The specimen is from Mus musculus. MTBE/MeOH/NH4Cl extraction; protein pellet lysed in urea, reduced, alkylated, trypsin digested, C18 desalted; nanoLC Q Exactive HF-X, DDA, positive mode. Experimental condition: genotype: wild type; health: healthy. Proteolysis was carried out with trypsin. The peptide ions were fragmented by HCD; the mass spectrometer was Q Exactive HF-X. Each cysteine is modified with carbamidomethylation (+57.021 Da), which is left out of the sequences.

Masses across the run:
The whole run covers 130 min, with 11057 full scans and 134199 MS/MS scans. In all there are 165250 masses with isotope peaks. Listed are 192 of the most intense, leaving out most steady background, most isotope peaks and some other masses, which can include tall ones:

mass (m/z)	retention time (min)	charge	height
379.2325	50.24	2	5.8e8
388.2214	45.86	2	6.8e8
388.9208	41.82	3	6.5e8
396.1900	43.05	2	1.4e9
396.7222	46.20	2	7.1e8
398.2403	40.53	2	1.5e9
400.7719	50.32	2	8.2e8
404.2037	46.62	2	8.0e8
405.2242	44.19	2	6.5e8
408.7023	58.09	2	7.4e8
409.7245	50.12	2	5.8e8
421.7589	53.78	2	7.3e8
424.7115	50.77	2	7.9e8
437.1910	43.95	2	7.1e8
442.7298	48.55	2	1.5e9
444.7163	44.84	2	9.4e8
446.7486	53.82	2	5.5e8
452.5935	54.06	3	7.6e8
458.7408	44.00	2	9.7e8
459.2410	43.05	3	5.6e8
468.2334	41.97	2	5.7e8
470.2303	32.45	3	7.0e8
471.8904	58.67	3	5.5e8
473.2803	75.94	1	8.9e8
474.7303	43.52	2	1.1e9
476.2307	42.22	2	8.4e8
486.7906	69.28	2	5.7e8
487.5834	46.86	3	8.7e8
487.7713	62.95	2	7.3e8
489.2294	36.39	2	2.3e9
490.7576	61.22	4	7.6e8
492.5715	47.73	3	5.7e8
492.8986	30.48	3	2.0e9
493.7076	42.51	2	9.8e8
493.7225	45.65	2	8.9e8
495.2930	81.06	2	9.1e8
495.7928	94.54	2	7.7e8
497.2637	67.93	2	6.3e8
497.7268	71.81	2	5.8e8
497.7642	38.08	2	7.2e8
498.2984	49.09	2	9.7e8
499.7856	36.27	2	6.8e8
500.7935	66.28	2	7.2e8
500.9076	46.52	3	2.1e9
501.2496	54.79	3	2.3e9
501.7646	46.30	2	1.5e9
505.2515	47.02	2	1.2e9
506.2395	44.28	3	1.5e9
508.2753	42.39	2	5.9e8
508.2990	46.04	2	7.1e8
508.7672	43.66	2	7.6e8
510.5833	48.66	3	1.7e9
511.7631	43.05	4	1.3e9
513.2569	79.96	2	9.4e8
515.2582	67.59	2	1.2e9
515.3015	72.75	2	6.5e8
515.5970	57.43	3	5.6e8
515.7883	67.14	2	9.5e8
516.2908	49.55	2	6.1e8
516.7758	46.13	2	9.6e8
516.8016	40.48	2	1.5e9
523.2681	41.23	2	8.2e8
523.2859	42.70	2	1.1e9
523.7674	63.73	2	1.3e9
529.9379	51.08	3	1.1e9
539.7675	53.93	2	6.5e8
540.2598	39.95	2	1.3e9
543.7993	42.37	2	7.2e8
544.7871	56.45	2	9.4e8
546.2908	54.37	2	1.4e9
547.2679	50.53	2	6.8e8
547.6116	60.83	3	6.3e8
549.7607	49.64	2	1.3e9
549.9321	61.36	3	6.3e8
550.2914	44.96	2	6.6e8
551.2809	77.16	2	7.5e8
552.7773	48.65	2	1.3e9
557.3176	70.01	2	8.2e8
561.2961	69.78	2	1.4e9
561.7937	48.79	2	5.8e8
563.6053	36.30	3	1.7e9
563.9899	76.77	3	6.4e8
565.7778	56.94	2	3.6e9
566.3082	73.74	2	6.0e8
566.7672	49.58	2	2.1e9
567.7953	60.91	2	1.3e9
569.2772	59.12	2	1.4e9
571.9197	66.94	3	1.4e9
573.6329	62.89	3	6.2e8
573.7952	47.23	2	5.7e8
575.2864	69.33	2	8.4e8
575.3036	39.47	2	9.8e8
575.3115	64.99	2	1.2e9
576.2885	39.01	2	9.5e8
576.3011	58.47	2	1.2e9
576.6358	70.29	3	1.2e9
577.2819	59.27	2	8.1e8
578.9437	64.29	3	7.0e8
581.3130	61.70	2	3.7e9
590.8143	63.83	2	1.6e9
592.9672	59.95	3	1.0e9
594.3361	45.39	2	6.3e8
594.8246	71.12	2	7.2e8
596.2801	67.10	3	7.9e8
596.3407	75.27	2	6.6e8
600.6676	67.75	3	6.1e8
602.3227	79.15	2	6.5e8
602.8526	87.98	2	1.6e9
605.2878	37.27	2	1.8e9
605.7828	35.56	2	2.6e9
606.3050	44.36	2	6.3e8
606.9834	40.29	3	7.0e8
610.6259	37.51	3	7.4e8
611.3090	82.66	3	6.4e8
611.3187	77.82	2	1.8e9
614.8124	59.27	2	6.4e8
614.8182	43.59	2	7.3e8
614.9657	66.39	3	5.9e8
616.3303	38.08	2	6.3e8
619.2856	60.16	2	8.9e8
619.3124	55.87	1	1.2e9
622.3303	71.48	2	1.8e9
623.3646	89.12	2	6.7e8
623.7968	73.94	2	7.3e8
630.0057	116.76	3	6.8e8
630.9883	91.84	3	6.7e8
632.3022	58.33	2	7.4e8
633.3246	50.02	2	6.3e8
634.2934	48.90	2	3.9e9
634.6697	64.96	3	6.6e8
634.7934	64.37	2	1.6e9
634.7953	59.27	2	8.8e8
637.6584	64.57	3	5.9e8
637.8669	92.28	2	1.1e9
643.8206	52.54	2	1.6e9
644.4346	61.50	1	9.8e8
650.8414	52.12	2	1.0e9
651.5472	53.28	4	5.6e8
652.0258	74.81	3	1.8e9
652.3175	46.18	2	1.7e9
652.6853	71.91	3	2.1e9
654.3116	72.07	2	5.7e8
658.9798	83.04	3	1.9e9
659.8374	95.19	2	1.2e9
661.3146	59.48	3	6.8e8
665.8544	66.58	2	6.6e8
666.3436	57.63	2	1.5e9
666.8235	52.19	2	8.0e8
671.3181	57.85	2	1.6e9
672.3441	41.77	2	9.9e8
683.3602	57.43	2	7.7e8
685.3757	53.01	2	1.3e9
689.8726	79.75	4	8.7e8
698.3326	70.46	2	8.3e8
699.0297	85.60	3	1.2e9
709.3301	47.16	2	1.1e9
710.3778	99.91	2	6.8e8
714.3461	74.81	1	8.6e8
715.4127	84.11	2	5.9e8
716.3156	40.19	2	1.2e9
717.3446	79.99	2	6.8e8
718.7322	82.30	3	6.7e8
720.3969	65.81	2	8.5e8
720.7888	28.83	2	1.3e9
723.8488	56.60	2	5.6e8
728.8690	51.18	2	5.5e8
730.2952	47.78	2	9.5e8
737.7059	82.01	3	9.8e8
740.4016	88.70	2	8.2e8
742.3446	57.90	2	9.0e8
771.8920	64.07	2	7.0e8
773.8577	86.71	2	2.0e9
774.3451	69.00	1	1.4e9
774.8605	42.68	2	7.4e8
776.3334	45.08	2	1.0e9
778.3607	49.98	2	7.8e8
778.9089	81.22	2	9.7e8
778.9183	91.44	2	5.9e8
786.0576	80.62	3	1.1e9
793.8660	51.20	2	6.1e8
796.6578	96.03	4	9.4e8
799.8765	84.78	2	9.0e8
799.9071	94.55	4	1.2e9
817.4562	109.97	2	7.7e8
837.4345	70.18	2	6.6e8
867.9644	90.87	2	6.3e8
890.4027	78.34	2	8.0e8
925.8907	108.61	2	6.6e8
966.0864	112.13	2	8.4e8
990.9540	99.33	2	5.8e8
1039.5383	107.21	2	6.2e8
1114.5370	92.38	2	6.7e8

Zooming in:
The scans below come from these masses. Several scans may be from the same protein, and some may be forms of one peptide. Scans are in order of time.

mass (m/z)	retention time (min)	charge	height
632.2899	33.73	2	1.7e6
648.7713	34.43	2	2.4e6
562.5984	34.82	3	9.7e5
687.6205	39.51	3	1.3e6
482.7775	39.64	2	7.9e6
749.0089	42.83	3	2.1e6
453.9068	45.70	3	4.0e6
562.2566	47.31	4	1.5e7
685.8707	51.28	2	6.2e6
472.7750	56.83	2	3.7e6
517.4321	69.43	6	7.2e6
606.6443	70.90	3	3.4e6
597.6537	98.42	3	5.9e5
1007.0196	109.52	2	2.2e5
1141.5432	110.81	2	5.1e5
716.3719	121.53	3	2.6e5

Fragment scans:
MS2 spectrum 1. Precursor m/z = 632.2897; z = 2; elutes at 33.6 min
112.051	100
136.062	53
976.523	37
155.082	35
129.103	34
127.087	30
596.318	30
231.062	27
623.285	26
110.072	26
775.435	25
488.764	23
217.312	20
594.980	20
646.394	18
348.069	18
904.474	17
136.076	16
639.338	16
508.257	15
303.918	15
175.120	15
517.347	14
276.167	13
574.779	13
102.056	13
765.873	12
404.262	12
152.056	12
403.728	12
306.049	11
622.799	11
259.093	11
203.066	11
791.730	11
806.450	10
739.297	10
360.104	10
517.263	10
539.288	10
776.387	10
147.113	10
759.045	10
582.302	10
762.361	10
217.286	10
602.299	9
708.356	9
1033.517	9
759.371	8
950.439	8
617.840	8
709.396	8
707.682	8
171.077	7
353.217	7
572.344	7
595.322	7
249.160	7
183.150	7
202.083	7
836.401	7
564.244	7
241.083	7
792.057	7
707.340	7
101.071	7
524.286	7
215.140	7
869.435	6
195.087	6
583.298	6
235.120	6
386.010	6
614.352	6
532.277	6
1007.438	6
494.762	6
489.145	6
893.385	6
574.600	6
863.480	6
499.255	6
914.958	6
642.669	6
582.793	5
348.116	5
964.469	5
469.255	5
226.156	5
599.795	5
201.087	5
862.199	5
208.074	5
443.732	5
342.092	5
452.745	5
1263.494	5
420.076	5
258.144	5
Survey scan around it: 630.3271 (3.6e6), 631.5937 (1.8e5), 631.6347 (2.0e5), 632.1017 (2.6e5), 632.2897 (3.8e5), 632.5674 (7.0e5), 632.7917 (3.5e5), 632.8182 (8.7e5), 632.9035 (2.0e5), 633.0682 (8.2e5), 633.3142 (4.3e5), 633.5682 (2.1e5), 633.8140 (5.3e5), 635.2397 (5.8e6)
Fragment annotation:
ion	m/z
y1 +R	175.12
y2 +T	276.17
y3 +K	404.26
y4 +L	517.35
y5 +E	646.39
y6 +E	775.44
y7 +E	904.47
y7++	452.75
y8 +E	1033.52
y8++	517.26
y9++ +D	574.78
b2 +DD	231.06
b3 +E	360.10
b4 +E	489.15
y7-H2O++	443.73
y8-H2O++	508.26
b3-H2O	342.09
a2	203.07
p-H2O++	623.29
Imm-E	102.06
Match: DDEEEELKTR (0.99)
From: Beta-catenin-like protein 1 (Ctnnbl1, Q9CWL8)

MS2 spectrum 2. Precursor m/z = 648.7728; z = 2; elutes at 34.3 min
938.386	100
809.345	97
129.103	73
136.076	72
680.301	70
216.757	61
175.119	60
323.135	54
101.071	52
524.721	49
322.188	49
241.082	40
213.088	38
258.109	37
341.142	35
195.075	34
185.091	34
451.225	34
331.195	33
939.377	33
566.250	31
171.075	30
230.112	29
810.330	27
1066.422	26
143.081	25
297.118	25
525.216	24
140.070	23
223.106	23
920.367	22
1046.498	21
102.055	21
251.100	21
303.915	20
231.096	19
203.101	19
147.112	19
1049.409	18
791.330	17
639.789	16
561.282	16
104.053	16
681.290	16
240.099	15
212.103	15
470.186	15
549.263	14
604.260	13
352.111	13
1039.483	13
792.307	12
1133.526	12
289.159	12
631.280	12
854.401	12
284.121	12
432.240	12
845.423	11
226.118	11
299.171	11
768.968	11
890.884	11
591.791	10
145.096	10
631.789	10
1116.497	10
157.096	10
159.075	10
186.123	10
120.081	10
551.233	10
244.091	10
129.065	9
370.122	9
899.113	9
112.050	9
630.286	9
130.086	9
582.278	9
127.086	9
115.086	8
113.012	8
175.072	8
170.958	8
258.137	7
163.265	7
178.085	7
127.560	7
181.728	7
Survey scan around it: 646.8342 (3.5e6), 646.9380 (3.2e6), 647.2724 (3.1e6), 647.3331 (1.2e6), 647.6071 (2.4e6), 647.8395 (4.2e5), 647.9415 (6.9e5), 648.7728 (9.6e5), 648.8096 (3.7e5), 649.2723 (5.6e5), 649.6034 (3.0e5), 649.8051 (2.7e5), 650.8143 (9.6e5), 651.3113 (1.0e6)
Fragment annotation:
ion	m/z
y1 +R	175.12
y2 +F	322.19
y3 +E	451.23
y4 +D	566.25
y5 +N	680.30
y6 +E	809.35
y7 +E	938.39
b2 +ET	231.10
y6-H2O	791.33
y6-NH3	792.31
y7-H2O	920.37
y8-NH3	1049.41
y8-H2O++	524.72
y8-NH3++	525.22
b2-H2O	213.09
b3-H2O	341.14
b4-H2O	470.19
a1	102.06
a2	203.10
Imm-Q	101.07
Imm-F	120.08
Match: ETQEENDEFR (0.99)
From: Cingulin (Cgn, P59242)

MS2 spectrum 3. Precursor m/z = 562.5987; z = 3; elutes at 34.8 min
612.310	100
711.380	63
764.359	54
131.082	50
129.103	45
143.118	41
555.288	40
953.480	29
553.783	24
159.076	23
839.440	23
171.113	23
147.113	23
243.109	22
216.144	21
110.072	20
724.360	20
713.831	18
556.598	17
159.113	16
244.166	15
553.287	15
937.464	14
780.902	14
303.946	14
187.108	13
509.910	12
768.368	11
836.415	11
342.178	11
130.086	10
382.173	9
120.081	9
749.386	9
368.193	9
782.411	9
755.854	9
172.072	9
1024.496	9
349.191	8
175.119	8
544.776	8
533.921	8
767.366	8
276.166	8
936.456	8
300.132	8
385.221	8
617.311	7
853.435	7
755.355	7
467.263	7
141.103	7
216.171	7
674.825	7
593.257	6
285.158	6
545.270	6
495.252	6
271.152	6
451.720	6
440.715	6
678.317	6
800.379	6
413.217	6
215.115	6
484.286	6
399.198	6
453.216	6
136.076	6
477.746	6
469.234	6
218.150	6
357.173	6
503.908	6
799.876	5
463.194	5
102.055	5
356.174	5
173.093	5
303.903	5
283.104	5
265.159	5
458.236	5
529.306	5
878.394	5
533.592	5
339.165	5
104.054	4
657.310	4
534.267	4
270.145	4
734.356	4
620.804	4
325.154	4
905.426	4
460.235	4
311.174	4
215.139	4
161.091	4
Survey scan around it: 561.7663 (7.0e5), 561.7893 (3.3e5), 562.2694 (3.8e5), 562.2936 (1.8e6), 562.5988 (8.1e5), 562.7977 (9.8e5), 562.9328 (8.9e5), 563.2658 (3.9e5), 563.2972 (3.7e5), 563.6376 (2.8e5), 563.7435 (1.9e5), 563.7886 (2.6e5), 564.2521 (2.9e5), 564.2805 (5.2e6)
Fragment annotation:
ion	m/z
y1 +K	147.11
y2 +A	218.15
y3 +M	349.19
y5 +ED	593.26
y10++	620.80
y11++ +D	678.32
y12++ +A	713.83
y13++ +T	764.36
y13+++	509.91
y14++ +A	799.88
b2 +SA	159.08
b8	878.39
y1-H2O	129.10
y1-NH3	130.09
y13-H2O++	755.36
a2	131.08
p-H2O+++	556.60
Imm-E	102.06
Imm-M	104.05
Imm-F	120.08
y13-H2O++ isotope	755.85
y14++ isotope	800.38
Match: SATADREFSKEDMAK (0.99)
From: 4'-phosphopantetheine phosphatase (Pank4, Q80YV4)

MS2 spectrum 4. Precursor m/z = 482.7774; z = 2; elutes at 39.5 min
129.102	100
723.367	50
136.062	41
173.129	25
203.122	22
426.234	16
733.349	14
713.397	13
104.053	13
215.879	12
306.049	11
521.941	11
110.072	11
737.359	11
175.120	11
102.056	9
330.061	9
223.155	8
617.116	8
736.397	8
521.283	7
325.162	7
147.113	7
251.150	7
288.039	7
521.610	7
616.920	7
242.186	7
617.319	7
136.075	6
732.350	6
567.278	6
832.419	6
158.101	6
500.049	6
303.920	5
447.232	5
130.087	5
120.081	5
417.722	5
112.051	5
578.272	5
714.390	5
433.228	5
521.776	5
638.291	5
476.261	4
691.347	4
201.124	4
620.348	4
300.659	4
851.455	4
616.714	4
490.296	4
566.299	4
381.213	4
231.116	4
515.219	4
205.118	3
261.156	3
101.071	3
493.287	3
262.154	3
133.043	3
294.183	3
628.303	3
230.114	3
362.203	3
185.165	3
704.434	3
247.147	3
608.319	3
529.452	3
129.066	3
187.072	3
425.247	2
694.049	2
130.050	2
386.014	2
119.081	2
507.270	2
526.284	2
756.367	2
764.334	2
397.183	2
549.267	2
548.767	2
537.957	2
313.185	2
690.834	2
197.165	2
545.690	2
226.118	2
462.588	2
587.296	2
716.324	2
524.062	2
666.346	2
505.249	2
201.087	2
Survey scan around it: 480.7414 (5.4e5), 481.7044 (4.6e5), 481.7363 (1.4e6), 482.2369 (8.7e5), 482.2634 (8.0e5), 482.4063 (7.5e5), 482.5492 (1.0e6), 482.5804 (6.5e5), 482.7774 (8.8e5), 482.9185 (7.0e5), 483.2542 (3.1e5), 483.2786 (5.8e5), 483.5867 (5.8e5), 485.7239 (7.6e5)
Fragment annotation:
ion	m/z
y1 +K	147.11
y2 +F	294.18
y3 +S	381.21
y5 +GE	567.28
y6 +V	666.35
y7 +G	723.37
y8 +K	851.46
y8++	426.23
b2 +LK	242.19
y1-H2O	129.10
y1-NH3	130.09
y5-H2O	549.27
y6-NH3++	325.16
y8-NH3++	417.72
Imm-E	102.06
Imm-F	120.08
Match: LKGVGESFK (0.99)
From: Hypoxia up-regulated protein 1 (Hyou1, Q9JKR6)

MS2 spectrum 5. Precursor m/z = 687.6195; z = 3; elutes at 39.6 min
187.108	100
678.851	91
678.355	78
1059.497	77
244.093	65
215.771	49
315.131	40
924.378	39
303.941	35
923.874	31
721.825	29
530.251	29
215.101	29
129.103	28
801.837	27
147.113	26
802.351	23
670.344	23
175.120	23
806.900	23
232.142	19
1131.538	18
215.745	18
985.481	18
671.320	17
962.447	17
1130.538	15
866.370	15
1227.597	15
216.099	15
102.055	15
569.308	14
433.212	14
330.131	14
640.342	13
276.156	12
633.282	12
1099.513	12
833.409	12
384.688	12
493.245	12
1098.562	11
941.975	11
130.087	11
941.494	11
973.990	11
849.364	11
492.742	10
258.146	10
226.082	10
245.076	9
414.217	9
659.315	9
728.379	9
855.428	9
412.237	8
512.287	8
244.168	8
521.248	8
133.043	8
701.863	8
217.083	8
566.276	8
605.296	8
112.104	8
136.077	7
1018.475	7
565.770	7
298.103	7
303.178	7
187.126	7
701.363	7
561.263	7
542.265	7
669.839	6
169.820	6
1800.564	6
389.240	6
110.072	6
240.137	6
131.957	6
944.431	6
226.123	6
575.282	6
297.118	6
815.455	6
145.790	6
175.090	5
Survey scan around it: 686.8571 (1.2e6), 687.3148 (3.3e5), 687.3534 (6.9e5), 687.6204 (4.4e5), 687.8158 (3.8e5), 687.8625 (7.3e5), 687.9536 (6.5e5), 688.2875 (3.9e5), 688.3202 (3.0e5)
Fragment annotation:
ion	m/z
y1 +R	175.12
y2 +Q	303.18
y4 +EE	561.26
y6 +CQ	849.36
y7 +L	962.45
y8 +H	1099.51
y12++	721.83
y13++ +C	801.84
y14++ +E	866.37
y15++ +D	923.87
b2 +DV	215.10
b3 +D	330.13
y3-H2O	414.22
y5-H2O	671.32
y7-H2O	944.43
a2	187.11
Imm-E	102.06
Imm-H	110.07
Imm-C(cam)	133.04
y15++ isotope	924.38
Match: DVDECAGNTHLCQEEQR (0.99)
From: Hemicentin-2 (Hmcn2, A2AJ76)

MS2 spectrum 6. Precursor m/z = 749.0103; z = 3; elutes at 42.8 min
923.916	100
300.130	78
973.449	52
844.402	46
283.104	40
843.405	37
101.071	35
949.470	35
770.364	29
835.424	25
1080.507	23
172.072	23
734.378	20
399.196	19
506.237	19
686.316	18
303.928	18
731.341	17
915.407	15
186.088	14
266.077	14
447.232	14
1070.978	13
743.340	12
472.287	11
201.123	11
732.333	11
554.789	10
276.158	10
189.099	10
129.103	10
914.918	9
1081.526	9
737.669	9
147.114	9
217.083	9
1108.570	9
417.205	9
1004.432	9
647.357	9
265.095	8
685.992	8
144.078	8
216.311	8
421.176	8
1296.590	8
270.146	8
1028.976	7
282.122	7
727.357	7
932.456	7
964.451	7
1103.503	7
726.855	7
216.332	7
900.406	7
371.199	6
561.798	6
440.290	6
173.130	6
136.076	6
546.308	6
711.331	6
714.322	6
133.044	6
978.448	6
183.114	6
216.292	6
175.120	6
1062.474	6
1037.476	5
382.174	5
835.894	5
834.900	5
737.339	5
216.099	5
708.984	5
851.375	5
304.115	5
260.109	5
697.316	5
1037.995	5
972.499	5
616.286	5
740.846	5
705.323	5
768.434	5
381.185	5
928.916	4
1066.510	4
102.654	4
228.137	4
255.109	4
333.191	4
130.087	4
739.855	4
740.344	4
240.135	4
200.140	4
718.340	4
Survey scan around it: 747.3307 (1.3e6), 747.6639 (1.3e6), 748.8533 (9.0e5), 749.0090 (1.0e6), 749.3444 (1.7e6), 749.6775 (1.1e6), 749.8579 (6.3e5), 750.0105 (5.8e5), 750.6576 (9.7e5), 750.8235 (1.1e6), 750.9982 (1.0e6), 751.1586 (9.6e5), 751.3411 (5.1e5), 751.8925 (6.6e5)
Fragment annotation:
ion	m/z
y1 +K	147.11
y2 +E	276.16
y7	843.41
y9 +HK	1108.57
y9++	554.79
y12++ +TQD	726.86
y13++ +S	770.36
y15++ +CF	923.92
y16++ +V	973.45
y17++ +Q	1037.48
b2 +NG	172.07
b3 +Q	300.13
b4 +V	399.20
y1-H2O	129.10
y1-NH3	130.09
y12-NH3++	718.34
y14-H2O++	834.90
y15-H2O++	914.92
y15-NH3++	915.41
y16-H2O++	964.45
y17-NH3++	1028.98
b3-H2O	282.12
b3-NH3	283.10
b4-H2O	381.19
b4-NH3	382.17
b9-H2O	1004.43
a2	144.08
p-NH3+++	743.34
int. GQ	186.09
int. QV-CO	200.14
int. QV	228.14
int. VC	260.11
Imm-Q	101.07
Imm-C(cam)	133.04
y12++ isotope	727.36
Match: NGQVCFSTQDHKPCNPVEK (0.99)
From: Protein phosphatase 1B (Ppm1b, P36993)
Likely co-fragmented peptide: LSSEMNTSTVNSAR (2+, m/z 748.85): y1 175.12, b2 201.12, y3 333.19, y4 447.23, y7 734.38, y8 835.42, y9 949.47, y10 1080.51, y12 1296.59

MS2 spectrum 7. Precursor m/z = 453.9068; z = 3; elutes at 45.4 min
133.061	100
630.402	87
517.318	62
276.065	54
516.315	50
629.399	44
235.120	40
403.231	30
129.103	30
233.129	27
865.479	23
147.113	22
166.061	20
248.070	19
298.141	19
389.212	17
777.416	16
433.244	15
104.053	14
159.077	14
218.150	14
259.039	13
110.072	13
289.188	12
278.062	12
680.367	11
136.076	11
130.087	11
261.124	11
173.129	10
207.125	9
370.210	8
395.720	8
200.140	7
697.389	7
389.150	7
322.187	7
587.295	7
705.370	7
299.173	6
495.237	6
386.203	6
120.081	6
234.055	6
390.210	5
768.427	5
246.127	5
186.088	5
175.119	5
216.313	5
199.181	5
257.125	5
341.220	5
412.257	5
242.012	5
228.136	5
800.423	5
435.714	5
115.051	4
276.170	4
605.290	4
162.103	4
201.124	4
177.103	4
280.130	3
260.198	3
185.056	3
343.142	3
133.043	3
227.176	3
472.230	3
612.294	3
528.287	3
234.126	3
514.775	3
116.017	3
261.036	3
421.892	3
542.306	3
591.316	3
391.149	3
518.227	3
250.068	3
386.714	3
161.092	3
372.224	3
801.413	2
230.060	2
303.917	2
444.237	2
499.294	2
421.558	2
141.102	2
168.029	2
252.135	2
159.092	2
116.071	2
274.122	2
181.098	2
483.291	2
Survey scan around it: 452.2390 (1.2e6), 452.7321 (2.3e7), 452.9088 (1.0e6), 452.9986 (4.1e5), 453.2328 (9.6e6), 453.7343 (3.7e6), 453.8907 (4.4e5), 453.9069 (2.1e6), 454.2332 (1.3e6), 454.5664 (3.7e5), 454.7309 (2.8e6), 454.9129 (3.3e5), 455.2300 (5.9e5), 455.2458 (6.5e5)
Fragment annotation:
ion	m/z
y1 +K	147.11
y3 +E[-18.0106]Q	386.20
y6 +LTP	697.39
y7 +A	768.43
y8 +P	865.48
y8++	433.24
y9++ +Y	514.78
y11+++ +HP	421.56
b2 +PH	235.12
b4 +PY	495.24
y1-H2O	129.10
y1-NH3	130.09
y4-H2O++	233.13
y6-NH3	680.37
a2	207.13
Imm-H	110.07
Imm-Y	136.08
y11+++ isotope	421.89
Match: PHPYPALTPE[-18.0106]QK (0.50); PHPYPALT[-18.0106]PEQK (0.40)
These differ only in where the modification sits.
From: Fructose-bisphosphate aldolase A (Aldoa, P05064)

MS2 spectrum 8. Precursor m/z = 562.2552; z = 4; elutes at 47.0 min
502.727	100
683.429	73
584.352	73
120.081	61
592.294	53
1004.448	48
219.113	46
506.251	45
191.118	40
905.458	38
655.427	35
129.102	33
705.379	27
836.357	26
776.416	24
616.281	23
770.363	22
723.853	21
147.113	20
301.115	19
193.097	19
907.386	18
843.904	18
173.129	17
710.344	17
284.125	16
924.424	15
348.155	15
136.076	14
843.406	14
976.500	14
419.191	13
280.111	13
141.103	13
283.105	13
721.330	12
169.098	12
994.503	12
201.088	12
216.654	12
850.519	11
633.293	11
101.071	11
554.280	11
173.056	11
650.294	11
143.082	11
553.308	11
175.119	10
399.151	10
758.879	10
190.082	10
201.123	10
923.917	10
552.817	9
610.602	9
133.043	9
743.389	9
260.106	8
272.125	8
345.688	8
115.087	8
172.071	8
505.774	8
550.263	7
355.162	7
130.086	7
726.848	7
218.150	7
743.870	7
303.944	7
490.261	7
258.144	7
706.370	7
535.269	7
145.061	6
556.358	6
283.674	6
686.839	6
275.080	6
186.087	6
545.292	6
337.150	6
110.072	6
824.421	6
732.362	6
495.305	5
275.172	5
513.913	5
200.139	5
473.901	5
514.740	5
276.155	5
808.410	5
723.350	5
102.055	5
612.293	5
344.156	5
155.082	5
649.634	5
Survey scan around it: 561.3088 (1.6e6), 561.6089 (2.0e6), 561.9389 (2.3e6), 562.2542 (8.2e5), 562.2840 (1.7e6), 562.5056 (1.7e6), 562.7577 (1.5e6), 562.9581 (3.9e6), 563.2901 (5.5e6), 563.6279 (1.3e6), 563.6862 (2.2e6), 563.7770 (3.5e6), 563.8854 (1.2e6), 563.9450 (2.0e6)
Compared with scan 6, this peptide measures about 0.98 Da heavier. Recurring here: scan 6's y1, y2, y7, y12++, y13++ and y15++. Shifted by that mass: that scan's b2 to 173.06, b3 to 301.12.
Fragment annotation:
ion	m/z
y1 +K	147.11
y2 +E	276.16
y7	843.41
y10++ +DHK	612.29
y12++ +TQ	726.85
y13++ +S	770.36
y13+++	513.91
y14++ +F	843.90
y15++ +C	923.92
y15+++	616.28
b2 +N[+0.9840]G	173.06
b3 +Q	301.12
y1-H2O	129.10
y1-NH3	130.09
y2-H2O	258.14
b3-H2O	283.11
a2	145.06
Imm-Q	101.07
Imm-E	102.06
Imm-H	110.07
Imm-F	120.08
Imm-C(cam)	133.04
y15++ isotope	924.42
Match: N[+0.9840]GQVCFSTQDHKPCNPVEK (0.95)
From: Protein phosphatase 1B (Ppm1b, P36993)

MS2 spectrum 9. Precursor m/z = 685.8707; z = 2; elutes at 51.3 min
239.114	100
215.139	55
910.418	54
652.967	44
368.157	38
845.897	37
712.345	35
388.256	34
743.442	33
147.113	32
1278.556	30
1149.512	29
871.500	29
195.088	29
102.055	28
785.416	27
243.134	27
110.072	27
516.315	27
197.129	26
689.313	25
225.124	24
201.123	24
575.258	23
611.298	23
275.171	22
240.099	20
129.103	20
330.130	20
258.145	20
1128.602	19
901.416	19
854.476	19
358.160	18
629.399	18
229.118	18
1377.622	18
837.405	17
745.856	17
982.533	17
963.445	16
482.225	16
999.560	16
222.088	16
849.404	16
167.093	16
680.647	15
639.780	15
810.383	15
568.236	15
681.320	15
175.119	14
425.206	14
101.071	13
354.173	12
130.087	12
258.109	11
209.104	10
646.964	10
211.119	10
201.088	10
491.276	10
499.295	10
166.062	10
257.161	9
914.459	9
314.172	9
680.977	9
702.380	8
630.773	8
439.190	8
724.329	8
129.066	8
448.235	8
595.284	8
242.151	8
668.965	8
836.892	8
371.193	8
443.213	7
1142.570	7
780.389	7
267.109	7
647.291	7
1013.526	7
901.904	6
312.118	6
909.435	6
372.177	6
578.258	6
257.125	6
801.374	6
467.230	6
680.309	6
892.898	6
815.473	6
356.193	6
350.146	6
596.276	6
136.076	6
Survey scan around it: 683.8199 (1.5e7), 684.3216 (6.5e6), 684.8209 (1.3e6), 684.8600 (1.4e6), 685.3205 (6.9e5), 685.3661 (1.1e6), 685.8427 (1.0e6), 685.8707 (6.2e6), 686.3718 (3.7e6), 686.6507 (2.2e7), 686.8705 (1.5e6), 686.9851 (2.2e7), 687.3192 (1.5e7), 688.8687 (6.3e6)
Fragment annotation:
ion	m/z
y1 +K	147.11
y2 +Q	275.17
y3 +L	388.26
y4 +Q	516.32
y5 +L	629.40
y6 +N	743.44
y7 +Q	871.50
y8 +Q	999.56
y9 +E	1128.60
b2 +EL	243.13
b3 +E	372.18
y1-H2O	129.10
y1-NH3	130.09
y2-H2O	257.16
y2-NH3	258.15
y7-NH3	854.48
y8-NH3	982.53
b2-H2O	225.12
b4-H2O	482.23
b6-H2O	724.33
b7-H2O	837.41
a1	102.06
a2	215.14
int. QNL	356.19
int. LEQ	371.19
Imm-Q	101.07
Match: ELEQQNLQLQK (0.99)
From: Cingulin (Cgn, P59242)
Likely co-fragmented peptide: THEAEIVEGENHTYCIR (3+, m/z 686.65): y1 175.12, b2 239.11, b3 368.16, y3 448.24, b5 568.24, y4 611.30, b6 681.32, y5 712.35, b7 780.39, y6 849.40, b8 909.44, y7 963.45, y9 1149.51, y10 1278.56, y11 1377.62

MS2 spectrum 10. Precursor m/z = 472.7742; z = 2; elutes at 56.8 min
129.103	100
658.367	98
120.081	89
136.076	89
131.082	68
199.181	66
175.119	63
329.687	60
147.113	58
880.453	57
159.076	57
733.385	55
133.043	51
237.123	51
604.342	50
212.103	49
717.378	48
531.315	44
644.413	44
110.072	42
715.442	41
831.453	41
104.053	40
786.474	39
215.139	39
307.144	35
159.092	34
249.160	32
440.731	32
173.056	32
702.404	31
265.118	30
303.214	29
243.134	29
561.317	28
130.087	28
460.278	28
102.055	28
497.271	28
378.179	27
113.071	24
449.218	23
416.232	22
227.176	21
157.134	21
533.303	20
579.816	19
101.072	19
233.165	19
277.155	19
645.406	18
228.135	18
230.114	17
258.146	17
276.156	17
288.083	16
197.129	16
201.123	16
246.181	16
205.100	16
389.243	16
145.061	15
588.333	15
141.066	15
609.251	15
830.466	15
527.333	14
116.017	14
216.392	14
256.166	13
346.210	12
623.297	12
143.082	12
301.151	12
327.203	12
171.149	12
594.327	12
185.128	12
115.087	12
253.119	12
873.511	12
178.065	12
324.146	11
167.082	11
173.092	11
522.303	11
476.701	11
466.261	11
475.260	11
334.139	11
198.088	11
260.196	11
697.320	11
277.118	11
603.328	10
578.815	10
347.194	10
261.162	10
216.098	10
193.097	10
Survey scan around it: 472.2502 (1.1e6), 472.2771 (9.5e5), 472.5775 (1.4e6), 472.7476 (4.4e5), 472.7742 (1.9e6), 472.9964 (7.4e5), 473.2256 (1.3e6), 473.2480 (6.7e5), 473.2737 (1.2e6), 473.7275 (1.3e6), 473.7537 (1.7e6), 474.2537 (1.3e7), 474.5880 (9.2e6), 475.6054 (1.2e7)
Fragment annotation:
ion	m/z
y1 +K	147.11
y2 +E	276.16
y3 +L	389.24
y4 +A	460.28
y5 +A	531.32
y7 +AL	715.44
y8 +A	786.47
y9 +S	873.51
b2 +AS	159.08
b3 +A	230.11
b4 +A	301.15
y1-H2O	129.10
y1-NH3	130.09
y2-H2O	258.15
b2-H2O	141.07
b3-H2O	212.10
a2	131.08
Imm-E	102.06
Match: ASAALAALEK (0.99)
From: Spermatid perinuclear RNA-binding protein (Strbp, Q91WM1)
Likely co-fragmented peptide: ASTYLFEATEKR (3+, m/z 472.58): y1 175.12, y2 303.21, y4 533.30, y5 604.34, y6 733.39, y7 880.45

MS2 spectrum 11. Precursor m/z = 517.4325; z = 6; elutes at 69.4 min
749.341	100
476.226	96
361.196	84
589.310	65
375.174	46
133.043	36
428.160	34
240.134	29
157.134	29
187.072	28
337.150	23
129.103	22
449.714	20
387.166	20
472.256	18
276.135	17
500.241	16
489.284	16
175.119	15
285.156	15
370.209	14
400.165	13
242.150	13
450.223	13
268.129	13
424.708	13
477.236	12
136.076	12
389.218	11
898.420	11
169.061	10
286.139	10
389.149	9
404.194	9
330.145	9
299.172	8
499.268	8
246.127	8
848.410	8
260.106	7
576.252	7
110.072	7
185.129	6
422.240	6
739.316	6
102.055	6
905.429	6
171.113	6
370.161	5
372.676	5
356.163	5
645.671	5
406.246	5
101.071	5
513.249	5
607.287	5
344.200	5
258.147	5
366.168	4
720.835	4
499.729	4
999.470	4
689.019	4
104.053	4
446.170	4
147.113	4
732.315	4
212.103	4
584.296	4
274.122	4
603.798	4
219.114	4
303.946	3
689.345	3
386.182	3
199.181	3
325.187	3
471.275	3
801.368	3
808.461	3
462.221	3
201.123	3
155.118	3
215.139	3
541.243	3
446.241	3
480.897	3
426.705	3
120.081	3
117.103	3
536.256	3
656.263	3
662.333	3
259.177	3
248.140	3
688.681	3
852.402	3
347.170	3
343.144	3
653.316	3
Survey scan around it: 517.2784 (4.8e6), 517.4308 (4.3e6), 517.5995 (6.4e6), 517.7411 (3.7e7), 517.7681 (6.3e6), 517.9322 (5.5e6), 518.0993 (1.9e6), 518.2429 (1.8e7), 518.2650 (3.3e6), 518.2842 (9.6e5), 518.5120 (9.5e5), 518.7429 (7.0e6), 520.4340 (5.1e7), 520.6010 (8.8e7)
Fragment annotation: none made
Match: unknown

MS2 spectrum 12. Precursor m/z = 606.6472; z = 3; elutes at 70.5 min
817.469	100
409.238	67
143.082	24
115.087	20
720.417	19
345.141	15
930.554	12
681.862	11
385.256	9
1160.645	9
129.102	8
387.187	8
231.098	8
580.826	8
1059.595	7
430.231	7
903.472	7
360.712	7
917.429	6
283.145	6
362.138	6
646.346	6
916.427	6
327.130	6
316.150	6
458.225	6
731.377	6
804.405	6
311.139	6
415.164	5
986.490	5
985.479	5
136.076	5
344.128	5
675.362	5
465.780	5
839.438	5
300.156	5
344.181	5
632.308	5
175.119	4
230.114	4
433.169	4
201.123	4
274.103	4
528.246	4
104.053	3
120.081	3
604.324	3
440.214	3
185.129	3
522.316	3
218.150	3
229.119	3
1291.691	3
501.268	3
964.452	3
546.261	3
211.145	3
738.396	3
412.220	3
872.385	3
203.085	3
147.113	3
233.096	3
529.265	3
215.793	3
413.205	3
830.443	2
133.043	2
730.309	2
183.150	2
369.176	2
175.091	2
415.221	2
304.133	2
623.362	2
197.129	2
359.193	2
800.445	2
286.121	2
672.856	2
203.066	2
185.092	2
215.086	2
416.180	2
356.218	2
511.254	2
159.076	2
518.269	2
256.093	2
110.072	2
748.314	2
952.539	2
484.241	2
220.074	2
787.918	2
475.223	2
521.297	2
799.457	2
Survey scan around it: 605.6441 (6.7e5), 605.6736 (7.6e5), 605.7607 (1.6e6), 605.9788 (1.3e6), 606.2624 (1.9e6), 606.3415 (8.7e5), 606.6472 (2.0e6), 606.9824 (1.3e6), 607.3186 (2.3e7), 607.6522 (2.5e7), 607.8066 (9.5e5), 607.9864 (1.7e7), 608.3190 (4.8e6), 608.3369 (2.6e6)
Fragment annotation: none made
Match: unassigned

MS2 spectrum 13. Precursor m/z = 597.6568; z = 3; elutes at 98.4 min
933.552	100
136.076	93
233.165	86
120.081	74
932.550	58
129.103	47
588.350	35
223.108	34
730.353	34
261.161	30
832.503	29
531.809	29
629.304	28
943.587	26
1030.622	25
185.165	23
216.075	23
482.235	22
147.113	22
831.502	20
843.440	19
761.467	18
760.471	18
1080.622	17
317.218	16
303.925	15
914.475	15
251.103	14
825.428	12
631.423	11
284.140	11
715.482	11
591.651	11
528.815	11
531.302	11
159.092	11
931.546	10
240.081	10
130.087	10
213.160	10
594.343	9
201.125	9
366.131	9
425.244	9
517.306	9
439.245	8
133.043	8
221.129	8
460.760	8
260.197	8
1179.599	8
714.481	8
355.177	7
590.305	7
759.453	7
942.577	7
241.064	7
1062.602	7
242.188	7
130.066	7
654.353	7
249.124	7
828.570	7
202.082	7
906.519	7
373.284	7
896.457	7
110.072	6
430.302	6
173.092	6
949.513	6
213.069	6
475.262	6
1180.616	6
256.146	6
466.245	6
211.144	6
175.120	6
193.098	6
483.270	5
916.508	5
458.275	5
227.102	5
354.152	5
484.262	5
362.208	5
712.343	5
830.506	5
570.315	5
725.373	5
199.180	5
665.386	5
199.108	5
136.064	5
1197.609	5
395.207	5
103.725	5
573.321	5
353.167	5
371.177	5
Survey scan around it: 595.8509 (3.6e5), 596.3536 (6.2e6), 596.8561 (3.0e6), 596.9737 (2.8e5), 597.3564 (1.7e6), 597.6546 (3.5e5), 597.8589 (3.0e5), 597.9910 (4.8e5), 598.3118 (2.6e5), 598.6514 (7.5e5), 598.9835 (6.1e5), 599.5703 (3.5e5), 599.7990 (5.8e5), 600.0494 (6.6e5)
Fragment annotation: none made
Match: no peptide assigned

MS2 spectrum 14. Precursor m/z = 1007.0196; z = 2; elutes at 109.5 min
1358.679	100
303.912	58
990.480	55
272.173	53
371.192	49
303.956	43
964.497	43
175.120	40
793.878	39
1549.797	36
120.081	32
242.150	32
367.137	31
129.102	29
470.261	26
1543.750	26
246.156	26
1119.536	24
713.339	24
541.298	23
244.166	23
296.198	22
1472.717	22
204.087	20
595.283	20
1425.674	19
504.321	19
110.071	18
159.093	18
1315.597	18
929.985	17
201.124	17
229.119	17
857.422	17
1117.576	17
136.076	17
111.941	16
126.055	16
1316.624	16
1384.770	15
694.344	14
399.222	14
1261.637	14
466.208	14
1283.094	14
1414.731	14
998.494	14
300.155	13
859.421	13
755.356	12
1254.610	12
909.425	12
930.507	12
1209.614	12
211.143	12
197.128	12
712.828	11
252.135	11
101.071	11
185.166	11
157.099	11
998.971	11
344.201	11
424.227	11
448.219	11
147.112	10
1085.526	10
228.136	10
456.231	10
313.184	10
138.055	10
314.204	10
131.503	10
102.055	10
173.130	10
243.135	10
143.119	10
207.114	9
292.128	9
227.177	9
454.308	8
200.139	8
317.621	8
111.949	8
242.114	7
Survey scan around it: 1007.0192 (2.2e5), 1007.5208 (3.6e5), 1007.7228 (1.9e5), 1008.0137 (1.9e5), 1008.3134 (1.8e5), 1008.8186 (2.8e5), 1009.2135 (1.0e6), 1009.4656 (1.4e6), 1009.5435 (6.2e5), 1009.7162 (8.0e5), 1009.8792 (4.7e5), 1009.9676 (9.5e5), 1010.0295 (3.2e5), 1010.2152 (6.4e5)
Fragment annotation:
ion	m/z
y1 +R	175.12
y2 +A	246.16
y4 +SD	448.22
y5 +F	595.28
y6 +V	694.34
y7 +Y	857.42
y9 +FI	1117.58
y11 +GS	1261.64
y12 +P	1358.68
y13 +N	1472.72
y14 +A	1543.75
b3 +AAV	242.15
b4 +E	371.19
b5 +V	470.26
b6 +A	541.30
p-NH3++	998.49
int. PGS	242.11
int. GSF	292.13
int. AVE	300.16
int. AVEV	399.22
Imm-E	102.06
Imm-F	120.08
Imm-Y	136.08
Match: AAVEVANPGSFIYVFSDAR (0.90)
From: Hemicentin-2 (Hmcn2, A2AJ76)

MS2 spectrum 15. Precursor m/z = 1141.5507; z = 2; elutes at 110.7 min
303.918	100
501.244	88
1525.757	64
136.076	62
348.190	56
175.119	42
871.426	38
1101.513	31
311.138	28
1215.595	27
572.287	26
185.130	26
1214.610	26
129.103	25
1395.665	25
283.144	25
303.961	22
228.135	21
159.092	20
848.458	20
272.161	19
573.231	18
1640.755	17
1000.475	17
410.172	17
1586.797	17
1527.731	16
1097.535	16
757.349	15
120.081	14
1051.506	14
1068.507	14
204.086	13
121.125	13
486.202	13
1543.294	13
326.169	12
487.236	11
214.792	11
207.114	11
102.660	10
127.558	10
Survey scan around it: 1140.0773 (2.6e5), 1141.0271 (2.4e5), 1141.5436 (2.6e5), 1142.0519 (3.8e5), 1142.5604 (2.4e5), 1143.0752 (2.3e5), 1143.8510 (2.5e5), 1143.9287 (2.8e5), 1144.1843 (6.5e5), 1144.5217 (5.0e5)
Fragment annotation:
ion	m/z
y1 +R	175.12
y4 +PND	501.24
y5 +A	572.29
y8 +GEL	871.43
y9 +E	1000.48
y10 +T	1101.51
y11 +L	1214.61
y14 +PDV	1525.76
y15 +D	1640.76
b2 +LA	185.13
b3 +Y	348.19
b6 +FFD	757.35
b9 +PDV	1068.51
int. APN	283.14
int. YF	311.14
int. FFD	410.17
Imm-F	120.08
Imm-Y	136.08
Match: LAYFFDPDVLTEGELAPNDR (0.99)
From: Terminal uridylyltransferase 7 (Tut7, Q5BLK4)

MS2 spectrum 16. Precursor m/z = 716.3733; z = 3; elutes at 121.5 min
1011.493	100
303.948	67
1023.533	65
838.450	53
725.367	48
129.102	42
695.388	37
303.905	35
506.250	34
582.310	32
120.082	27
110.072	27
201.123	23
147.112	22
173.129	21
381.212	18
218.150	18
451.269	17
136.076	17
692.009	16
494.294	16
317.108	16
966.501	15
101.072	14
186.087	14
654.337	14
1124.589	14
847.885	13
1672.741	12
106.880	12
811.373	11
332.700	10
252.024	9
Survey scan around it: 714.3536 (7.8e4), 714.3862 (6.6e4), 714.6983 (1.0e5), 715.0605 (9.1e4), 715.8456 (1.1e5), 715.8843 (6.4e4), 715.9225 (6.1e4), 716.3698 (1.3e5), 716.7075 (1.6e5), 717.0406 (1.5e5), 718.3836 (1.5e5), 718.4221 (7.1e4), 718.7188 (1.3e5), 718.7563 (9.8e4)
Fragment annotation:
ion	m/z
y1 +K	147.11
y2 +A	218.15
y3 +Y	381.21
y4 +L	494.29
y5 +C	654.34
y6 +A	725.37
y7 +L	838.45
y8 +Q	966.50
y9 +G	1023.53
b2 +SL	201.12
b4 +LH	451.27
b5 +M	582.31
b6 +I	695.39
b9 +SND	1011.49
b9++	506.25
b10 +I	1124.59
y1-H2O	129.10
a2	173.13
int. GQ	186.09
int. SND	317.11
Imm-Q	101.07
Imm-H	110.07
Imm-Y	136.08
Match: SLLHMISNDIGQLACLYAK (0.99)
From: 4'-phosphopantetheine phosphatase (Pank4, Q80YV4)

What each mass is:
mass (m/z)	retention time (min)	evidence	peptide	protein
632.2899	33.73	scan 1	DDEEEELKTR	Ctnnbl1
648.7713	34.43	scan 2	ETQEENDEFR	Cgn
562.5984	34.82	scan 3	SATADREFSKEDMAK	Pank4
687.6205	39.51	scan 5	DVDECAGNTHLCQEEQR	Hmcn2
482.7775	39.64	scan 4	LKGVGESFK	Hyou1
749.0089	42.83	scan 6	NGQVCFSTQDHKPCNPVEK	Ppm1b
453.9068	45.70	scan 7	PHPYPALTPE[-18.0106]QK (site uncertain)	Aldoa
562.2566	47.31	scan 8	N[+0.9840]GQVCFSTQDHKPCNPVEK	Ppm1b
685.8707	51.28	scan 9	ELEQQNLQLQK	Cgn
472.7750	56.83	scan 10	ASAALAALEK	Strbp
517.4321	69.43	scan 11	unlabelled	-
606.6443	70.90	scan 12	unlabelled	-
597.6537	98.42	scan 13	unlabelled	-
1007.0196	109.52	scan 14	AAVEVANPGSFIYVFSDAR	Hmcn2
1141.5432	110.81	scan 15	LAYFFDPDVLTEGELAPNDR	Tut7
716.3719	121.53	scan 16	SLLHMISNDIGQLACLYAK	Pank4

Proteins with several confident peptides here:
- Scans 2 and 9: 2 peptides of Cingulin (Cgn, P59242). These scans cover residues 666-676 and 715-724 of its 1191 residues.
- Scans 3 and 16: 2 peptides of 4'-phosphopantetheine phosphatase (Pank4, Q80YV4). These scans cover residues 279-312 of its 820 residues.
- Scans 5 and 14: 2 peptides of Hemicentin-2 (Hmcn2, A2AJ76). These scans cover residues 126-144 and 4709-4725 of its 5100 residues.